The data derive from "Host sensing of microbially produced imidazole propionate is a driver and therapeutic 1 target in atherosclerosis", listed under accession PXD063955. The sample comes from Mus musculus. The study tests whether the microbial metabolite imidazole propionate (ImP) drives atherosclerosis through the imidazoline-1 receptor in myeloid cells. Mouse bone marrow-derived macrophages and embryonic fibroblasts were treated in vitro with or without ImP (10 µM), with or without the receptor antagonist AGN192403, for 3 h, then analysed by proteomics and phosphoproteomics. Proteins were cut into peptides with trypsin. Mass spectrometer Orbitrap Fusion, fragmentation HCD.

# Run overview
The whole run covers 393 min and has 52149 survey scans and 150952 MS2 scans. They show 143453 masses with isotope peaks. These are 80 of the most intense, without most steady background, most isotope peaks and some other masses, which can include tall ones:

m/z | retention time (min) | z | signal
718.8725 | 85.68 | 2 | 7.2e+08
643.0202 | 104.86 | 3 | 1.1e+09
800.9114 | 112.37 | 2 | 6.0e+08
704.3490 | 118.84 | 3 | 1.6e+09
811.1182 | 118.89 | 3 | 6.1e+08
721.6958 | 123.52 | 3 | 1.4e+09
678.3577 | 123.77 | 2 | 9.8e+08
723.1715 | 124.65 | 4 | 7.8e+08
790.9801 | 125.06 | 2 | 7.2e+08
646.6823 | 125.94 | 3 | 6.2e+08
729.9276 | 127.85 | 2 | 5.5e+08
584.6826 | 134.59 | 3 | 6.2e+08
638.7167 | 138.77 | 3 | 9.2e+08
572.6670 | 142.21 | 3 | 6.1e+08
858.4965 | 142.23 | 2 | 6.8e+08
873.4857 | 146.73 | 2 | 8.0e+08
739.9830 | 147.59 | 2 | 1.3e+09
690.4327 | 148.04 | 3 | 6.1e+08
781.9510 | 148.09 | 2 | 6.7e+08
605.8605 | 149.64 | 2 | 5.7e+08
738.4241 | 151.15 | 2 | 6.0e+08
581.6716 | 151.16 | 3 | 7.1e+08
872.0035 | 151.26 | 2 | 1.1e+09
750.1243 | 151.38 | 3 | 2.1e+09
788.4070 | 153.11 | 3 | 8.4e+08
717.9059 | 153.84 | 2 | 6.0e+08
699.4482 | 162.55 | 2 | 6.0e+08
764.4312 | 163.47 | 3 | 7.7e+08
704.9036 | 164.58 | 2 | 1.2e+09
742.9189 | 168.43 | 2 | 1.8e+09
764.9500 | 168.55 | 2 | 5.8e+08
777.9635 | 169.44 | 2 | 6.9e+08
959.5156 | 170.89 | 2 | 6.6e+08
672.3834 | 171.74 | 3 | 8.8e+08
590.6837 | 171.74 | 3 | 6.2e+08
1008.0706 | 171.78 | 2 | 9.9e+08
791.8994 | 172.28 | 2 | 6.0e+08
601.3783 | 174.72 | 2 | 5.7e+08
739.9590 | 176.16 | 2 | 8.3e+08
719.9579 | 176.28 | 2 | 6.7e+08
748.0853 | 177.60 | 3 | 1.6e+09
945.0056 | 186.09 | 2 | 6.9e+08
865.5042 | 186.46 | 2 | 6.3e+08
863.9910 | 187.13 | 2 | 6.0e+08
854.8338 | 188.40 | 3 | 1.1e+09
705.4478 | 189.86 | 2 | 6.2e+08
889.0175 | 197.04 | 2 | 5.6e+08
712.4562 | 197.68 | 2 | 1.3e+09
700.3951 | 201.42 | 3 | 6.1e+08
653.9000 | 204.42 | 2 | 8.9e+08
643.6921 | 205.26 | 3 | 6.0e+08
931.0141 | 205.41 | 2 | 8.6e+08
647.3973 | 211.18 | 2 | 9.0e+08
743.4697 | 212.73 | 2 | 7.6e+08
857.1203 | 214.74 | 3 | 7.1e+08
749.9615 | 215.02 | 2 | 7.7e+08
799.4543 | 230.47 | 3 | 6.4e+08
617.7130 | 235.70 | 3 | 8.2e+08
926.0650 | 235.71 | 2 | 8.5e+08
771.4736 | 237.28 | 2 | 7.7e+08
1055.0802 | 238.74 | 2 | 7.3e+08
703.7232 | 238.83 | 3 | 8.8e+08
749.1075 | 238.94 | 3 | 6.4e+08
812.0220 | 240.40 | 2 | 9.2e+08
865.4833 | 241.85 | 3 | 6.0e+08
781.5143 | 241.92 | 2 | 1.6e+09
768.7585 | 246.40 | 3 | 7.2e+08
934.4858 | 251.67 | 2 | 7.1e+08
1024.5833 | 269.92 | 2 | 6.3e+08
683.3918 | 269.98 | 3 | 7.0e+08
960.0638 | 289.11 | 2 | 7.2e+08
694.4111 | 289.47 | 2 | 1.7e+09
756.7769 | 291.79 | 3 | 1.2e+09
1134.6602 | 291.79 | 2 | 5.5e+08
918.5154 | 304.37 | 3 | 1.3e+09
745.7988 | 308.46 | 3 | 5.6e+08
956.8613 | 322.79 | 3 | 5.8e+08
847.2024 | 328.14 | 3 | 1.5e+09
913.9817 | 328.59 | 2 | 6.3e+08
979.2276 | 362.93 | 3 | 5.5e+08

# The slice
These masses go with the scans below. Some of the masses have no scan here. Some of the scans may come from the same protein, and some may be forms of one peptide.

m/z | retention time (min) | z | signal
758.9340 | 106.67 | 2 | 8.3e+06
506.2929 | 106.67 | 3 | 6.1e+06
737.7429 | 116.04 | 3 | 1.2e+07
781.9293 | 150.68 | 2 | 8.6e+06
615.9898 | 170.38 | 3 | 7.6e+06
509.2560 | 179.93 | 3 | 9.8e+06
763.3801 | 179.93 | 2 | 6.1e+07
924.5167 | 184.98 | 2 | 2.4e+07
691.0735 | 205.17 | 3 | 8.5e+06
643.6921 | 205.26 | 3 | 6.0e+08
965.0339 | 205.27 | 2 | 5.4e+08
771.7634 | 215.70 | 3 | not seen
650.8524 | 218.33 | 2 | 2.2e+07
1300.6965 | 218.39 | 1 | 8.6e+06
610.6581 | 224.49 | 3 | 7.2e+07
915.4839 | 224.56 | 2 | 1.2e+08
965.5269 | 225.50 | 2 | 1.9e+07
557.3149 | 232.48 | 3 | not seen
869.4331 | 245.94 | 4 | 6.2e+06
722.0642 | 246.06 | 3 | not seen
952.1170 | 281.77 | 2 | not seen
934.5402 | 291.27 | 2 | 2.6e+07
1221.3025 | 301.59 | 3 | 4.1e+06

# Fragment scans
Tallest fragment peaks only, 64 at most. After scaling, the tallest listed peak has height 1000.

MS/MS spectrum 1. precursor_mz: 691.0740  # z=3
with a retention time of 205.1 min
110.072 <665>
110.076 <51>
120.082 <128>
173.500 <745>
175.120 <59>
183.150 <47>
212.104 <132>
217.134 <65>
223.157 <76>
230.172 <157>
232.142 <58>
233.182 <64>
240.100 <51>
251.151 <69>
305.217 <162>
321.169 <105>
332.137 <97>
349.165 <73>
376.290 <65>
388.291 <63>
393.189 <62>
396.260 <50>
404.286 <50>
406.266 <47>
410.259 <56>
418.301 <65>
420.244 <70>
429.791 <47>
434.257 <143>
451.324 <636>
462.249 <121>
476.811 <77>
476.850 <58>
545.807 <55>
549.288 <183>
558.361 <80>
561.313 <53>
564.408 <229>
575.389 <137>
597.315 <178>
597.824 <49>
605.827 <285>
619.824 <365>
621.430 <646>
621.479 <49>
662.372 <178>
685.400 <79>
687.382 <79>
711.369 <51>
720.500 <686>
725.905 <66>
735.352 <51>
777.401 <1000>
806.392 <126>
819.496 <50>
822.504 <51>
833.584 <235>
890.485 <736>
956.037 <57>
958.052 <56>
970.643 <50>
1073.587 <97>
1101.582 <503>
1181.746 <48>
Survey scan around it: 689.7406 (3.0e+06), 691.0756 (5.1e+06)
Peaks accounted for:
451.324  y1
564.408  y2
621.430  y3
720.500  y4
833.584  y5
970.643  y6
1181.746  y8
434.257  b1
549.288  b2
662.372  b3
777.401  b4
890.485  b5
1101.582  b7
619.824  b8^2+
725.905  b10^2+
406.266  a1
1073.587  a7
685.400  precursor-NH3^3+
212.104  internal PN
223.157  internal HL-CO
251.151  internal HL
349.165  internal PNH
462.249  internal LPNH
110.072  imm(H)
305.217  tag ion
Call: [TMTpro]-EDLDLPNHLVGLK[TMTpro] [firm]

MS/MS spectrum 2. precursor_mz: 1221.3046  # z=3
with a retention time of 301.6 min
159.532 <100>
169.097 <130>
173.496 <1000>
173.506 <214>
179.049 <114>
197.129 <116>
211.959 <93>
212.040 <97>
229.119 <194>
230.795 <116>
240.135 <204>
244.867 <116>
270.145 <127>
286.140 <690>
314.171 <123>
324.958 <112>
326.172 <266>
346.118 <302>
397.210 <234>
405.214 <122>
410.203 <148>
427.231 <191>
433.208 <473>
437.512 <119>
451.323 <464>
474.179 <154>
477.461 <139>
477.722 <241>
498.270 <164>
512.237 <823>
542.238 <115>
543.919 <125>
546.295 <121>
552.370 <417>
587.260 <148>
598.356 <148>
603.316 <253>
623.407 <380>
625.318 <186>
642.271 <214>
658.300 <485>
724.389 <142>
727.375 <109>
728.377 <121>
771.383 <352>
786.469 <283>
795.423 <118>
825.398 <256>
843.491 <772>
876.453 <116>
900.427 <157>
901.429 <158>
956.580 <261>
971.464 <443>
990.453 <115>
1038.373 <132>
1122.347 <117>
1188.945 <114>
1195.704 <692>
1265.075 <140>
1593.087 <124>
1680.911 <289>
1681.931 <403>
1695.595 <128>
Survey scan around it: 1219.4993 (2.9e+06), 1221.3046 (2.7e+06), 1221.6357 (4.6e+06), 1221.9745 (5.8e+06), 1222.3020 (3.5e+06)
Peaks accounted for:
451.323  y1
552.370  y2
623.407  y3
786.469  y4
843.491  y5
956.580  y6
1195.704  y9
598.356  y9^2+
1680.911  y14
346.118  b3
474.179  b4
587.260  b5
658.300  b6
771.383  b7
900.427  b8
971.464  b9
240.135  internal PAA
270.145  internal ATP
314.171  internal AIE
326.172  internal PVE
397.210  internal EAPV
405.214  internal ALGY
427.231  internal GQQL
512.237  internal PVEAD
625.318  internal PVEADL
901.429  b8 13C
Call: C[Carbamidomethyl]GQQLAIEAPVEADLVSTVPESATPAALGYATK[TMTpro] [good]

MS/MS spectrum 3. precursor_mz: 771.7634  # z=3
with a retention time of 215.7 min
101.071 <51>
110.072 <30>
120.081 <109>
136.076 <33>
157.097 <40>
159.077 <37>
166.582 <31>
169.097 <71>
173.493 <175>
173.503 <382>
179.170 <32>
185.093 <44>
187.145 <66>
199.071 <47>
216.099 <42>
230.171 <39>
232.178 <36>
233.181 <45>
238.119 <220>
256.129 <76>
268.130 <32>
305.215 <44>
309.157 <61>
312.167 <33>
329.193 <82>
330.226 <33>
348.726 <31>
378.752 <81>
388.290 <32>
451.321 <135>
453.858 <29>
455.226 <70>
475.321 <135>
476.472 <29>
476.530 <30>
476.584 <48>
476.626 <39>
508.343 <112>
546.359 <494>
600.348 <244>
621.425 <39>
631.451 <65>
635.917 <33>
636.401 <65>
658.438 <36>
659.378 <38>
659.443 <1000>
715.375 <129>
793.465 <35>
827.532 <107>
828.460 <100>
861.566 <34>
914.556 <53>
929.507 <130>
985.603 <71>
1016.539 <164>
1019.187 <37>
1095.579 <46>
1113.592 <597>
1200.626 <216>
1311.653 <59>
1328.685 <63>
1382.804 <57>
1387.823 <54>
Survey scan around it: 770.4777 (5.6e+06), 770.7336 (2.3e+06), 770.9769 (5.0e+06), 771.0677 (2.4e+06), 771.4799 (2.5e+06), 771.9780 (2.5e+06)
Peaks accounted for:
329.193  y3
600.348  y6
715.375  y7
828.460  y8
929.507  y9
1016.539  y10
1113.592  y11
1200.626  y12
1328.685  y13
475.321  b2
546.359  b3
659.443  b4
827.532  b6
985.603  b8
312.167  y3-NH3
1095.579  y11-H2O
1311.653  y13-NH3
631.451  a4
157.097  internal SP-CO
159.077  internal AS
169.097  internal PA
185.093  internal SP
216.099  internal QS
238.119  internal PAS-H2O
256.129  internal PAS
455.226  internal PASAQ
101.071  imm(Q)
305.215  tag ion
Call: [TMTpro]-GLALPASAQSPSTLDSALGPR [firm]

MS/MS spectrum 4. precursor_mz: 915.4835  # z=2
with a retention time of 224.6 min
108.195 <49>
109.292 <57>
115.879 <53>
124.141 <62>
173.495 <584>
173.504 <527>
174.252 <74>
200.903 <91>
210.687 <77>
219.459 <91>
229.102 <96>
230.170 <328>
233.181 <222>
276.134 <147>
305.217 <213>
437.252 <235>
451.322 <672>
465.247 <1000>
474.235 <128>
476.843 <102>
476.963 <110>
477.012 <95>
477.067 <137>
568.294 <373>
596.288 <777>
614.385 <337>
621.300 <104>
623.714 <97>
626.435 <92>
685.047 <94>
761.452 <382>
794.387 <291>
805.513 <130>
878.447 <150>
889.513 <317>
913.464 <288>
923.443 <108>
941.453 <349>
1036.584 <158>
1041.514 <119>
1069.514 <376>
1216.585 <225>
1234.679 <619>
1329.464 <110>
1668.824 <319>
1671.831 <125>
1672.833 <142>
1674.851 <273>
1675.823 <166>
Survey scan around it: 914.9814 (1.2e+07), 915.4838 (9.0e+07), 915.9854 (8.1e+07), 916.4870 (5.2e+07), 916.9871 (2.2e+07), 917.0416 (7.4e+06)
Peaks accounted for:
451.322  y1
614.385  y2
761.452  y3
889.513  y4
1036.584  y5
1234.679  y7
465.247  b1
596.288  b2
794.387  b4
941.453  b5
1069.514  b6
1216.585  b7
923.443  b5-H2O
437.252  a1
568.294  a2
913.464  a5
229.102  internal MP
276.134  internal FQ
474.235  internal PTFQ
305.217  tag ion
Call: [TMTpro]-C[Carbamidomethyl]MPTFQFYK[TMTpro] [firm]

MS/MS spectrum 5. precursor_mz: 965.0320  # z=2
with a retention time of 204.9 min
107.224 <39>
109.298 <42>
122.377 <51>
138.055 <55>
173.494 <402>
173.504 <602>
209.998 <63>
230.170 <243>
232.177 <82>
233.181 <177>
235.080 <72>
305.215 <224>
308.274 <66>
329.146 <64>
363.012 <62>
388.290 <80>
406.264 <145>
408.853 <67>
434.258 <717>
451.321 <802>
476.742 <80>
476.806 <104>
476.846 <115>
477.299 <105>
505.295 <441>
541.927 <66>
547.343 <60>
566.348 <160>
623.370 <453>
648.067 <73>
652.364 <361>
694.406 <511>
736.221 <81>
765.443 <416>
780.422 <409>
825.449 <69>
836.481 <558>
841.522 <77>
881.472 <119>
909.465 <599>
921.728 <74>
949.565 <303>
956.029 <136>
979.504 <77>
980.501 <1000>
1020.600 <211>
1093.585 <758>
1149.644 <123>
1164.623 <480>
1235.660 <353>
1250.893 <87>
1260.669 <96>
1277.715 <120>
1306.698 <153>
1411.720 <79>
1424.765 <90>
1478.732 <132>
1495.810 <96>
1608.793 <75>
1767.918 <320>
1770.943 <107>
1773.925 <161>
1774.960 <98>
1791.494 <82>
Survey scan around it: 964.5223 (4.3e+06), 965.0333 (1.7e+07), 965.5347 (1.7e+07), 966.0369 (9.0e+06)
Peaks accounted for:
451.321  y1
566.348  y2
623.370  y3
694.406  y4
765.443  y5
836.481  y6
949.565  y7
1020.600  y8
1149.644  y9
1277.715  y10
1424.765  y11
1495.810  y12
434.258  b1
505.295  b2
652.364  b3
780.422  b4
909.465  b5
980.501  b6
1093.585  b7
1164.623  b8
1235.660  b9
1306.698  b10
1260.669  y10-NH3
406.264  a1
477.299  a2
881.472  a5
956.029  precursor-H2O^2+
329.146  internal QEA
305.215  tag ion
Call: [TMTpro]-EAFQEALAAAGDK[TMTpro] [firm]

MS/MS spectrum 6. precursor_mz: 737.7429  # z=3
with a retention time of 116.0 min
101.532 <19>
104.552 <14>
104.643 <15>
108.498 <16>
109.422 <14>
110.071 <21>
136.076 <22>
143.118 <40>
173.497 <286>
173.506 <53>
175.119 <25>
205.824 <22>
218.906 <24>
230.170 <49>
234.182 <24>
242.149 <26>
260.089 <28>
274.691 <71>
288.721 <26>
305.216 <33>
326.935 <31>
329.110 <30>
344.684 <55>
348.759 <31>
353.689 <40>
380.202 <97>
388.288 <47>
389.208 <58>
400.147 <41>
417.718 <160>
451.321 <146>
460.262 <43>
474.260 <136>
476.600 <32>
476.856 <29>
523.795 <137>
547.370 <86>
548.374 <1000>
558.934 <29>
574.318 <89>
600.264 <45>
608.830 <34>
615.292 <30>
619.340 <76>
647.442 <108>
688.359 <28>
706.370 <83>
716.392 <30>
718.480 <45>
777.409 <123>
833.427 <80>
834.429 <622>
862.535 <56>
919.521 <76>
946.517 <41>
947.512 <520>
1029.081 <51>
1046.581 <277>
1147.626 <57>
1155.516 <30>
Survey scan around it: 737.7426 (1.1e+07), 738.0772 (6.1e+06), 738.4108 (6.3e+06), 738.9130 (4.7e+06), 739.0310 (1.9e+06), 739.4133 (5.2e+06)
Peaks accounted for:
451.321  y1
548.374  y2
274.691  y2^2+
647.442  y3
718.480  y4
862.535  y6
619.340  b3
706.370  b4
777.409  b5
834.429  b6
947.512  b7
1046.581  b8
1147.626  b9
523.795  y8-H2O^2+
574.318  y9-H2O^2+
688.359  b4-H2O
919.521  a7
242.149  internal AGI
260.089  internal SDG
305.216  tag ion
Call: [TMTpro]-GQESAGIVTSDGSAVPK[TMTpro] [firm]

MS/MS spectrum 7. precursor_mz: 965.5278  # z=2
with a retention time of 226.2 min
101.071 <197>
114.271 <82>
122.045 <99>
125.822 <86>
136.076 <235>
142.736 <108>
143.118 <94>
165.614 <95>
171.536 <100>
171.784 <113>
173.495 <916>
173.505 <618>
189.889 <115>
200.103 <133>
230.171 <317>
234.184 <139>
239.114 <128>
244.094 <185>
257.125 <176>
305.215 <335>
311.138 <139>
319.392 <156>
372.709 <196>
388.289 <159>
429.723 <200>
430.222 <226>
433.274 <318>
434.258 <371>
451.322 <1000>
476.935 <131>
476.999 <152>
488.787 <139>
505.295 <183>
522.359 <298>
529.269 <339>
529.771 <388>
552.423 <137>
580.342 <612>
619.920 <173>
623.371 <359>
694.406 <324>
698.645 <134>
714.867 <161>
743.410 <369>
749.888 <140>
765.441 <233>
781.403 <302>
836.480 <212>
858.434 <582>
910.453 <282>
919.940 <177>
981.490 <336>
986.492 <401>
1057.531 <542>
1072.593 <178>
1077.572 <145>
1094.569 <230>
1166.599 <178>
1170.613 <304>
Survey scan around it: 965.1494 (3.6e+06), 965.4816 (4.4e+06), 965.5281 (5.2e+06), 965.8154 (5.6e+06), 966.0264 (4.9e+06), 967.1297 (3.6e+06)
Against scan 5, this peptide measures about 0.99 Da heavier. Recurring here: that scan's b1, b2, y1, y3, y4, y5 and y6. Moved by the same mass: that scan's b4 to 781.403, b5 to 910.453, b6 to 981.490, b7 to 1094.569.
Peaks accounted for:
451.322  y1
623.371  y3
694.406  y4
765.441  y5
836.480  y6
434.258  b1
505.295  b2
781.403  b4
910.453  b5
981.490  b6
1094.569  b7
200.103  internal AAG
244.094  internal AGD
305.215  tag ion
Call: [TMTpro]-EAFQ[Deamidated]EALAAAGDK[TMTpro] [firm]

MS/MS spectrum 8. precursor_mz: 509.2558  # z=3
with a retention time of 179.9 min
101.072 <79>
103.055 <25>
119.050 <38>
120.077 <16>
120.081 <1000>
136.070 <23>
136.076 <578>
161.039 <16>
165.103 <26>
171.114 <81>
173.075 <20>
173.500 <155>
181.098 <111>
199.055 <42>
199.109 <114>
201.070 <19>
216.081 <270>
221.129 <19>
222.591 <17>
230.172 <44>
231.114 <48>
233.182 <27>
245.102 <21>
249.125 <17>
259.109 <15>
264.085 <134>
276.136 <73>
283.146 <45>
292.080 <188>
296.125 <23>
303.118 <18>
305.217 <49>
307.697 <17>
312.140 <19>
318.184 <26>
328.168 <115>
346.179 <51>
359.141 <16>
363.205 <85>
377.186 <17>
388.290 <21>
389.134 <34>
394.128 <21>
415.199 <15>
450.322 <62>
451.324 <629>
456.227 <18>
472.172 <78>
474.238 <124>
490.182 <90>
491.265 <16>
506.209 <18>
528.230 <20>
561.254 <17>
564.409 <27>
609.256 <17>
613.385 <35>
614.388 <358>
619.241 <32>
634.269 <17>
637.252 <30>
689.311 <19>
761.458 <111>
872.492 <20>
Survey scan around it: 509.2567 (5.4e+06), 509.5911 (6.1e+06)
Compared with scan 4, the neutral mass is about 304.21 Da lighter. Recurring here: scan 4's y1, y2 and y3. Moved by the same mass: that scan's b2 to 292.080, b4 to 490.182, b5 to 637.252.
Peaks accounted for:
451.324  y1
614.388  y2
307.697  y2^2+
761.458  y3
292.080  b2
389.134  b3
490.182  b4
637.252  b5
872.492  y4-NH3
472.172  b4-H2O
619.241  b5-H2O
264.085  a2
609.256  a5
171.114  internal PT-CO
181.098  internal PT-H2O
199.109  internal PT
221.129  internal TF-CO
231.114  internal TF-H2O
249.125  internal TF
276.136  internal FQ
328.168  internal PTF-H2O
346.179  internal PTF
377.186  internal TFQ
474.238  internal PTFQ
101.072  imm(Q)
120.081  imm(F)
136.076  imm(Y)
305.217  tag ion
Call: C[Carbamidomethyl]MPTFQFYK[TMTpro] [firm]

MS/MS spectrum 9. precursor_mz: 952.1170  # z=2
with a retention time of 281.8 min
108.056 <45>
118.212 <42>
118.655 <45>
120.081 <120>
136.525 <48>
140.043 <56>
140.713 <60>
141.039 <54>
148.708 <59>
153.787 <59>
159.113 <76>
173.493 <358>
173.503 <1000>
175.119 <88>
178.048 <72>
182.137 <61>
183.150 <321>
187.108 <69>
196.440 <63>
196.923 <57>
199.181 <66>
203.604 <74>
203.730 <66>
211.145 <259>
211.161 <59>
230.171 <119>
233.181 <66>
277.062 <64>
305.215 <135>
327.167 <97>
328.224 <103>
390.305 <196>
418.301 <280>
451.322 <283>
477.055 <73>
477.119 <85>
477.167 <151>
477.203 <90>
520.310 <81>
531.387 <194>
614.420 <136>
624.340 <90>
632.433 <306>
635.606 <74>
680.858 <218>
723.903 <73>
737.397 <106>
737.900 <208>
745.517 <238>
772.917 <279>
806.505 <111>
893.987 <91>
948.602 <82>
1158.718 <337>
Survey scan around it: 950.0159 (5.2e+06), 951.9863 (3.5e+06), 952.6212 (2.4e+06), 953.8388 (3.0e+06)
Peaks accounted for:
451.322  y1
806.505  y4
1158.718  y8
418.301  b1
531.387  b2
632.433  b3
745.517  b4
614.420  b3-H2O
390.305  a1
328.224  internal ITI
305.215  tag ion
Call: [TMTpro]-IITIPAALQQVK[TMTpro] [firm]

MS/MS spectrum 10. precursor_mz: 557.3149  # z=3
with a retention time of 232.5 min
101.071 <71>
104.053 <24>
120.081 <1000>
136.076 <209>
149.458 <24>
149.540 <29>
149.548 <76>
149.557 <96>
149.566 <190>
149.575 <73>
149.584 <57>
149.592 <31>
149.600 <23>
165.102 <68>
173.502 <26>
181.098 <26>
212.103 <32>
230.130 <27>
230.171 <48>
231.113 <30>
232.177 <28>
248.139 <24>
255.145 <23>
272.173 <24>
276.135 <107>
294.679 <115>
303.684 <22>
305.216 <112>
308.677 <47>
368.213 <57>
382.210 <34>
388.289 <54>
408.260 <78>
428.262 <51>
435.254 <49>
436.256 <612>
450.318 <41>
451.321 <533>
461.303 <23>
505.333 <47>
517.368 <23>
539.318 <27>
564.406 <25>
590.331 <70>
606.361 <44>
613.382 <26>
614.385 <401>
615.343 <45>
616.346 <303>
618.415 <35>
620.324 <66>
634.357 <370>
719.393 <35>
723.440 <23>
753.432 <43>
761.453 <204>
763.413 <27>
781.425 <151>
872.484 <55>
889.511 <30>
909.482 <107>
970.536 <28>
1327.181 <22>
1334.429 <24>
Compared with scan 8, the neutral mass is about 144.18 Da heavier. Recurring here: scan 8's y1, y2 and y3. Shifted by that mass: that scan's b2 to 436.256 (b1 here), b4 to 634.357 (b3 here), b5 to 781.425 (b4 here).
Peaks accounted for:
451.321  y1
614.385  y2
761.453  y3
889.511  y4
436.256  b1
634.357  b3
781.425  b4
909.482  b5
872.484  y4-NH3
616.346  b3-H2O
763.413  b4-H2O
408.260  a1
606.361  a3
753.432  a4
248.139  internal FQ-CO
276.135  internal FQ
101.071  imm(Q)
104.053  imm(M)
120.081  imm(F)
136.076  imm(Y)
305.216  tag ion
Call: [TMTpro]-MPTFQFYK[TMTpro] [firm]

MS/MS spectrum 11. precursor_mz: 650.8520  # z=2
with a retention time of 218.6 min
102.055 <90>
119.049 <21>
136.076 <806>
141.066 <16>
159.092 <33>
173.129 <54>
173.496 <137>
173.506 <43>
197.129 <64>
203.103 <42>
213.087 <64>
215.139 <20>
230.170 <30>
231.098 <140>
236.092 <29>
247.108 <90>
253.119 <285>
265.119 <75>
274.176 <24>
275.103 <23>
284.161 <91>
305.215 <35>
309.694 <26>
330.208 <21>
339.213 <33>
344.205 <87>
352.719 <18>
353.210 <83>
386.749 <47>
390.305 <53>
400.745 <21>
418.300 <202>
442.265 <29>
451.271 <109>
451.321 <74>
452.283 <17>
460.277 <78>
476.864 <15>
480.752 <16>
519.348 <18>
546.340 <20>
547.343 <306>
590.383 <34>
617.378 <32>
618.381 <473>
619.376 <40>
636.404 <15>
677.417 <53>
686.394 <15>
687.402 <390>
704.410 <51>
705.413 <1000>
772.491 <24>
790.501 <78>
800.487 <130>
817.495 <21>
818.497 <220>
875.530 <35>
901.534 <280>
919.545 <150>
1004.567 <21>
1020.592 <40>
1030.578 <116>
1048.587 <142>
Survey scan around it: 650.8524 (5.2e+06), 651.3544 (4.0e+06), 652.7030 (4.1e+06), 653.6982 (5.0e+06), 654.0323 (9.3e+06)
Peaks accounted for:
253.119  y2
418.300  b1
547.343  b2
618.381  b3
705.413  b4
818.497  b5
919.545  b6
1048.587  b7
687.402  b4-H2O
800.487  b5-H2O
901.534  b6-H2O
1030.578  b7-H2O
390.305  a1
519.348  a2
590.383  a3
677.417  a4
790.501  a5
1020.592  a7
197.129  internal IT-H2O
203.103  internal TE-CO
213.087  internal TE-H2O
215.139  internal IT
231.098  internal TE
102.055  imm(E)
136.076  imm(Y)
305.215  tag ion
Call: [TMTpro]-LEASITEYA [firm]

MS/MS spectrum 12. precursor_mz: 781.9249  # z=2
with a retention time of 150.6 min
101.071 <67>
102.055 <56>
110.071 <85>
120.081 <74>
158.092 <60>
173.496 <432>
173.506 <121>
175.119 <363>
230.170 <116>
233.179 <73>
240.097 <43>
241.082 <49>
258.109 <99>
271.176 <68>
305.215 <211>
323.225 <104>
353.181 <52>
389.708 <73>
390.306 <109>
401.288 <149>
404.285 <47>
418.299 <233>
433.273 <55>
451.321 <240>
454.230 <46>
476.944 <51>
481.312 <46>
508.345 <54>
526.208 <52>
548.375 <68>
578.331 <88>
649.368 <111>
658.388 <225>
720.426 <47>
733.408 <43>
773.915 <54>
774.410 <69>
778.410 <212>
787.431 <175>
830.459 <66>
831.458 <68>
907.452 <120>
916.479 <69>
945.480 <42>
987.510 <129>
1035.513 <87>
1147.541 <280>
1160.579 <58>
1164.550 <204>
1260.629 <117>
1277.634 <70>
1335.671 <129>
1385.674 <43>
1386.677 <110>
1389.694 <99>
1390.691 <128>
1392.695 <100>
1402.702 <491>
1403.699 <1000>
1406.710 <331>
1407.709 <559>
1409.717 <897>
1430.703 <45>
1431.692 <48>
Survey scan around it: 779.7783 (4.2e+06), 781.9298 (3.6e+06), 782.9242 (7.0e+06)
Peaks accounted for:
175.119  y1
401.288  y3
830.459  y7
945.480  y8
404.285  b1
733.408  b4
158.092  y1-NH3
271.176  y2-NH3
481.312  y4-NH3
305.215  tag ion
831.458  y7 13C
Call: [TMTpro]-VVDDTAC[Carbamidomethyl]PLLR [tentative]

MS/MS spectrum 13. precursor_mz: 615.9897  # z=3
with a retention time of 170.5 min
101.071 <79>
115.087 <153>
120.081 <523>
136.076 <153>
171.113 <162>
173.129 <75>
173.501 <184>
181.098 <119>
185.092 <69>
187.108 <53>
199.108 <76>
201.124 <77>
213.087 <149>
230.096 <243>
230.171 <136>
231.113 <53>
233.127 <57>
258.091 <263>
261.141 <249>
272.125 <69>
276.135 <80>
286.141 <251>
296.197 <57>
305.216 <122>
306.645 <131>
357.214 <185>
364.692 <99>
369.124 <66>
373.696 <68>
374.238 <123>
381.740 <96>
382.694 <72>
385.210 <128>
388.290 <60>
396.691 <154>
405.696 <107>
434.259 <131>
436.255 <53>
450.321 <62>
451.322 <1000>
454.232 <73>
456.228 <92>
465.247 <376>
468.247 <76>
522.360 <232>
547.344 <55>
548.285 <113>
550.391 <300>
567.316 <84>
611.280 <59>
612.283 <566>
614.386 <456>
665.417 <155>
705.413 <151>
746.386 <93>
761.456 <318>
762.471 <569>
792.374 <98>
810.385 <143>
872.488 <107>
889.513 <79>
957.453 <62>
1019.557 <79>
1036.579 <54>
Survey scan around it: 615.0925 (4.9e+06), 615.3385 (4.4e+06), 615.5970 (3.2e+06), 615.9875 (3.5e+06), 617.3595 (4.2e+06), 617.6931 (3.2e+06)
Relative to scan 4, the neutral mass is about 15.99 Da heavier. The peaks in common include that scan's b1, y1, y2, y3, y4 and y5. Shifted by that mass: that scan's b2 to 612.283, b4 to 810.385, b5 to 957.453.
Peaks accounted for:
451.322  y1
614.386  y2
761.456  y3
889.513  y4
1036.579  y5
465.247  b1
612.283  b2
810.385  b4
957.453  b5
872.488  y4-NH3
1019.557  y5-NH3
548.285  b2-CH4SO
746.386  b4-CH4SO
792.374  b4-H2O
101.071  imm(Q)
120.081  imm(F)
136.076  imm(Y)
305.216  tag ion
Call: [TMTpro]-C[Carbamidomethyl]M[Oxidation]PTFQFYK[TMTpro] [firm]

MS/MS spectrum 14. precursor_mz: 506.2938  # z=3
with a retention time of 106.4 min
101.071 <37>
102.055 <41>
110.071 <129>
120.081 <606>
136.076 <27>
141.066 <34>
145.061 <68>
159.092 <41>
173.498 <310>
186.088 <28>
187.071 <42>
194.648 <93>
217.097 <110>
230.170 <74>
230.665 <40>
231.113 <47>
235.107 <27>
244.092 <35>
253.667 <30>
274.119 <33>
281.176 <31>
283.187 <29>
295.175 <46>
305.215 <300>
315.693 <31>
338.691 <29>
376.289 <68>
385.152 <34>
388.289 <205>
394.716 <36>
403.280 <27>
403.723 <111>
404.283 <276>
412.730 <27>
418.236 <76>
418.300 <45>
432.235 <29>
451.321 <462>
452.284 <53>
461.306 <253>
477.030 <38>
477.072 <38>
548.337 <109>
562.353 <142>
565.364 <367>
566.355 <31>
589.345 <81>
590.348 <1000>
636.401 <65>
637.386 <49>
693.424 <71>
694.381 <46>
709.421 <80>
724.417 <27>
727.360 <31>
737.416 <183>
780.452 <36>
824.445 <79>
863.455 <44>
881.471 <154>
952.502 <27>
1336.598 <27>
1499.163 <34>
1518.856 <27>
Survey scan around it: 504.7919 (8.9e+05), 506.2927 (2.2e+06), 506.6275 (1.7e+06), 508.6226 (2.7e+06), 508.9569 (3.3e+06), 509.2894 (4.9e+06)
Peaks accounted for:
451.321  y1
565.364  y2
283.187  y2^2+
636.401  y3
693.424  y4
780.452  y5
404.283  b1
461.306  b2
590.348  b3
737.416  b4
824.445  b5
881.471  b6
952.502  b7
548.337  y2-NH3
863.455  b6-H2O
376.289  a1
562.353  a3
709.421  a4
145.061  internal SG
186.088  internal AN
187.071  internal GE
217.097  internal FS-H2O
235.107  internal FS
102.055  imm(E)
120.081  imm(F)
305.215  tag ion
Call: [TMTpro]-VGEFSGANK[TMTpro] [firm]

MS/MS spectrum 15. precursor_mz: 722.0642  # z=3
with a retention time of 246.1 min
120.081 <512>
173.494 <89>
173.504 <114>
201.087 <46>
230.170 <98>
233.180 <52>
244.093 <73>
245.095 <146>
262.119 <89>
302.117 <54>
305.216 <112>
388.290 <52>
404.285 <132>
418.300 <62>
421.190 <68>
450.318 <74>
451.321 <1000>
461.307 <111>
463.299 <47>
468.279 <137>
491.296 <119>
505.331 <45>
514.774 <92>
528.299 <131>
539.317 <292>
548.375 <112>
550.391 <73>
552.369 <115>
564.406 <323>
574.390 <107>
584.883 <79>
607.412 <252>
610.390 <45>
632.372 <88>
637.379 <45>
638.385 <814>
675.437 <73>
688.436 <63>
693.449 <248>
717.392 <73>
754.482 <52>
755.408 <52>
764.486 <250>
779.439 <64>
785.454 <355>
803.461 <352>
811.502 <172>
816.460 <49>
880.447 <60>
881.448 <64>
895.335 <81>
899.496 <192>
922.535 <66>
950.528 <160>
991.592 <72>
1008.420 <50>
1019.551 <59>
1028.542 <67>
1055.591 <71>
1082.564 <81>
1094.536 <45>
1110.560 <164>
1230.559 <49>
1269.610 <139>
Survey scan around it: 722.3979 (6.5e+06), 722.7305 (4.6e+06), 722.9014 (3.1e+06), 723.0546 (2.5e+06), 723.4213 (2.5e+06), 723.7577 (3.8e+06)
Peaks accounted for:
451.321  y1
564.406  y2
693.449  y3
764.486  y4
468.279  b1
539.317  b2
638.385  b3
785.454  b4
899.496  b5
1028.542  b6
675.437  y3-H2O
1269.610  b9-H2O
610.390  a3
201.087  internal AE
244.093  internal NE
262.119  internal FN
120.081  imm(F)
305.216  tag ion
Call: [TMTpro]-YAVFNEDGSLAELK[TMTpro] [firm]

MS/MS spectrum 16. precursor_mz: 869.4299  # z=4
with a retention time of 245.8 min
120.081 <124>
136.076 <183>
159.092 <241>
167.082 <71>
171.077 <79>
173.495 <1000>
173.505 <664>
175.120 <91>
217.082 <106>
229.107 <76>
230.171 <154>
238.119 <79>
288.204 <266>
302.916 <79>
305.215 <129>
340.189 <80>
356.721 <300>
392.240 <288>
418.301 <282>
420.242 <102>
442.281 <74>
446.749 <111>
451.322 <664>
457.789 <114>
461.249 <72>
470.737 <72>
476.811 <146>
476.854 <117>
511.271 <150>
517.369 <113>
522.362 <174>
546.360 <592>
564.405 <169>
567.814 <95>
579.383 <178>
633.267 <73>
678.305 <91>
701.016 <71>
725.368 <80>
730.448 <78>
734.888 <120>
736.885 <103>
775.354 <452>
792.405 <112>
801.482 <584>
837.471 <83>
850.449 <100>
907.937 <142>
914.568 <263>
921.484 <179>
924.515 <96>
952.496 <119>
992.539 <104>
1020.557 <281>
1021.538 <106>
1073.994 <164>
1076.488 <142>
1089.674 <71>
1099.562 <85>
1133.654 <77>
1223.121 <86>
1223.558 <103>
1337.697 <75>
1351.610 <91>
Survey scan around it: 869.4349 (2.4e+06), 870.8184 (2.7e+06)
Peaks accounted for:
175.120  y1
678.305  y6
775.354  y7
734.888  y10^2+
792.405  y11^2+
907.937  y13^2+
1073.994  y16^2+
418.301  b1
546.360  b2
730.448  b4
801.482  b5
914.568  b6
120.081  imm(F)
305.215  tag ion
Call: [TMTpro]-LQPSAIVDEATC[Carbamidomethyl]AAC[Carbamidomethyl]DFNK[TMTpro]PGASC[Carbamidomethyl]QR [good]

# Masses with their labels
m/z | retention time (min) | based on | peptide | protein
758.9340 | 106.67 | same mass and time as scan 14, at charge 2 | [TMTpro]-VGEFSGANK[TMTpro] | Txn
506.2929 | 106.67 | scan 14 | [TMTpro]-VGEFSGANK[TMTpro] | Txn
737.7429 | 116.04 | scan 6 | [TMTpro]-GQESAGIVTSDGSAVPK[TMTpro] | Ppat
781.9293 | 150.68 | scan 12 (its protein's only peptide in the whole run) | [TMTpro]-VVDDTAC[Carbamidomethyl]PLLR (uncertain) | Slc44a2, if the peptide is right (rests on one peptide)
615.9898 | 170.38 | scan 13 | [TMTpro]-C[Carbamidomethyl]M[Oxidation]PTFQFYK[TMTpro] | Txn
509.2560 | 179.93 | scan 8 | C[Carbamidomethyl]MPTFQFYK[TMTpro] | Txn
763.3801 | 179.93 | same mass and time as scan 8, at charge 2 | C[Carbamidomethyl]MPTFQFYK[TMTpro] | Txn
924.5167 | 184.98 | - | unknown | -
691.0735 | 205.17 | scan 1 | [TMTpro]-EDLDLPNHLVGLK[TMTpro] | Pole
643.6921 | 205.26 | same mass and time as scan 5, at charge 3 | [TMTpro]-EAFQEALAAAGDK[TMTpro] | Txn
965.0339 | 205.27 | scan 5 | [TMTpro]-EAFQEALAAAGDK[TMTpro] | Txn
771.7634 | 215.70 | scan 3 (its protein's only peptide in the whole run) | [TMTpro]-GLALPASAQSPSTLDSALGPR | Cep131 (rests on one peptide)
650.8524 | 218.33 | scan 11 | [TMTpro]-LEASITEYA | Txn
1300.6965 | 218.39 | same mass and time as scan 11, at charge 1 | [TMTpro]-LEASITEYA | Txn
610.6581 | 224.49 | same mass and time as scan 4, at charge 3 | [TMTpro]-C[Carbamidomethyl]MPTFQFYK[TMTpro] | Txn
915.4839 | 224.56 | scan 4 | [TMTpro]-C[Carbamidomethyl]MPTFQFYK[TMTpro] | Txn
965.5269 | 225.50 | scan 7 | [TMTpro]-EAFQ[Deamidated]EALAAAGDK[TMTpro] | Txn
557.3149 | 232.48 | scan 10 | [TMTpro]-MPTFQFYK[TMTpro] | Txn
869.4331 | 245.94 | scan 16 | [TMTpro]-LQPSAIVDEATC[Carbamidomethyl]AAC[Carbamidomethyl]DFNK[TMTpro]PGASC[Carbamidomethyl]QR | Pole
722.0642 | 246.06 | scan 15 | [TMTpro]-YAVFNEDGSLAELK[TMTpro] | Pole
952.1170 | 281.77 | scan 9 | [TMTpro]-IITIPAALQQVK[TMTpro] | Pole
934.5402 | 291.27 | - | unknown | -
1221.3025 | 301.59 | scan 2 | C[Carbamidomethyl]GQQLAIEAPVEADLVSTVPESATPAALGYATK[TMTpro] | Ppat

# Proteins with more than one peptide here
- Scans 1, 9, 15 and 16: 4 peptides of DNA polymerase epsilon catalytic subunit A (Pole, Q9WVF7). These scans cover residues 137-149, 640-665, 956-969 and 1144-1155 of its 2283 residues.
- Scans 2 and 6: 2 peptides of Amidophosphoribosyltransferase (Ppat, Q8CIH9). These scans cover residues 44-60 and 306-338 of its 517 residues.
- Scans 4, 5, 7, 8, 10, 11, 13 and 14: 5 peptides of Thioredoxin (Txn, P10639). These scans cover residues 9-21, 73-81, 86-94 and 97-105 of its 105 residues.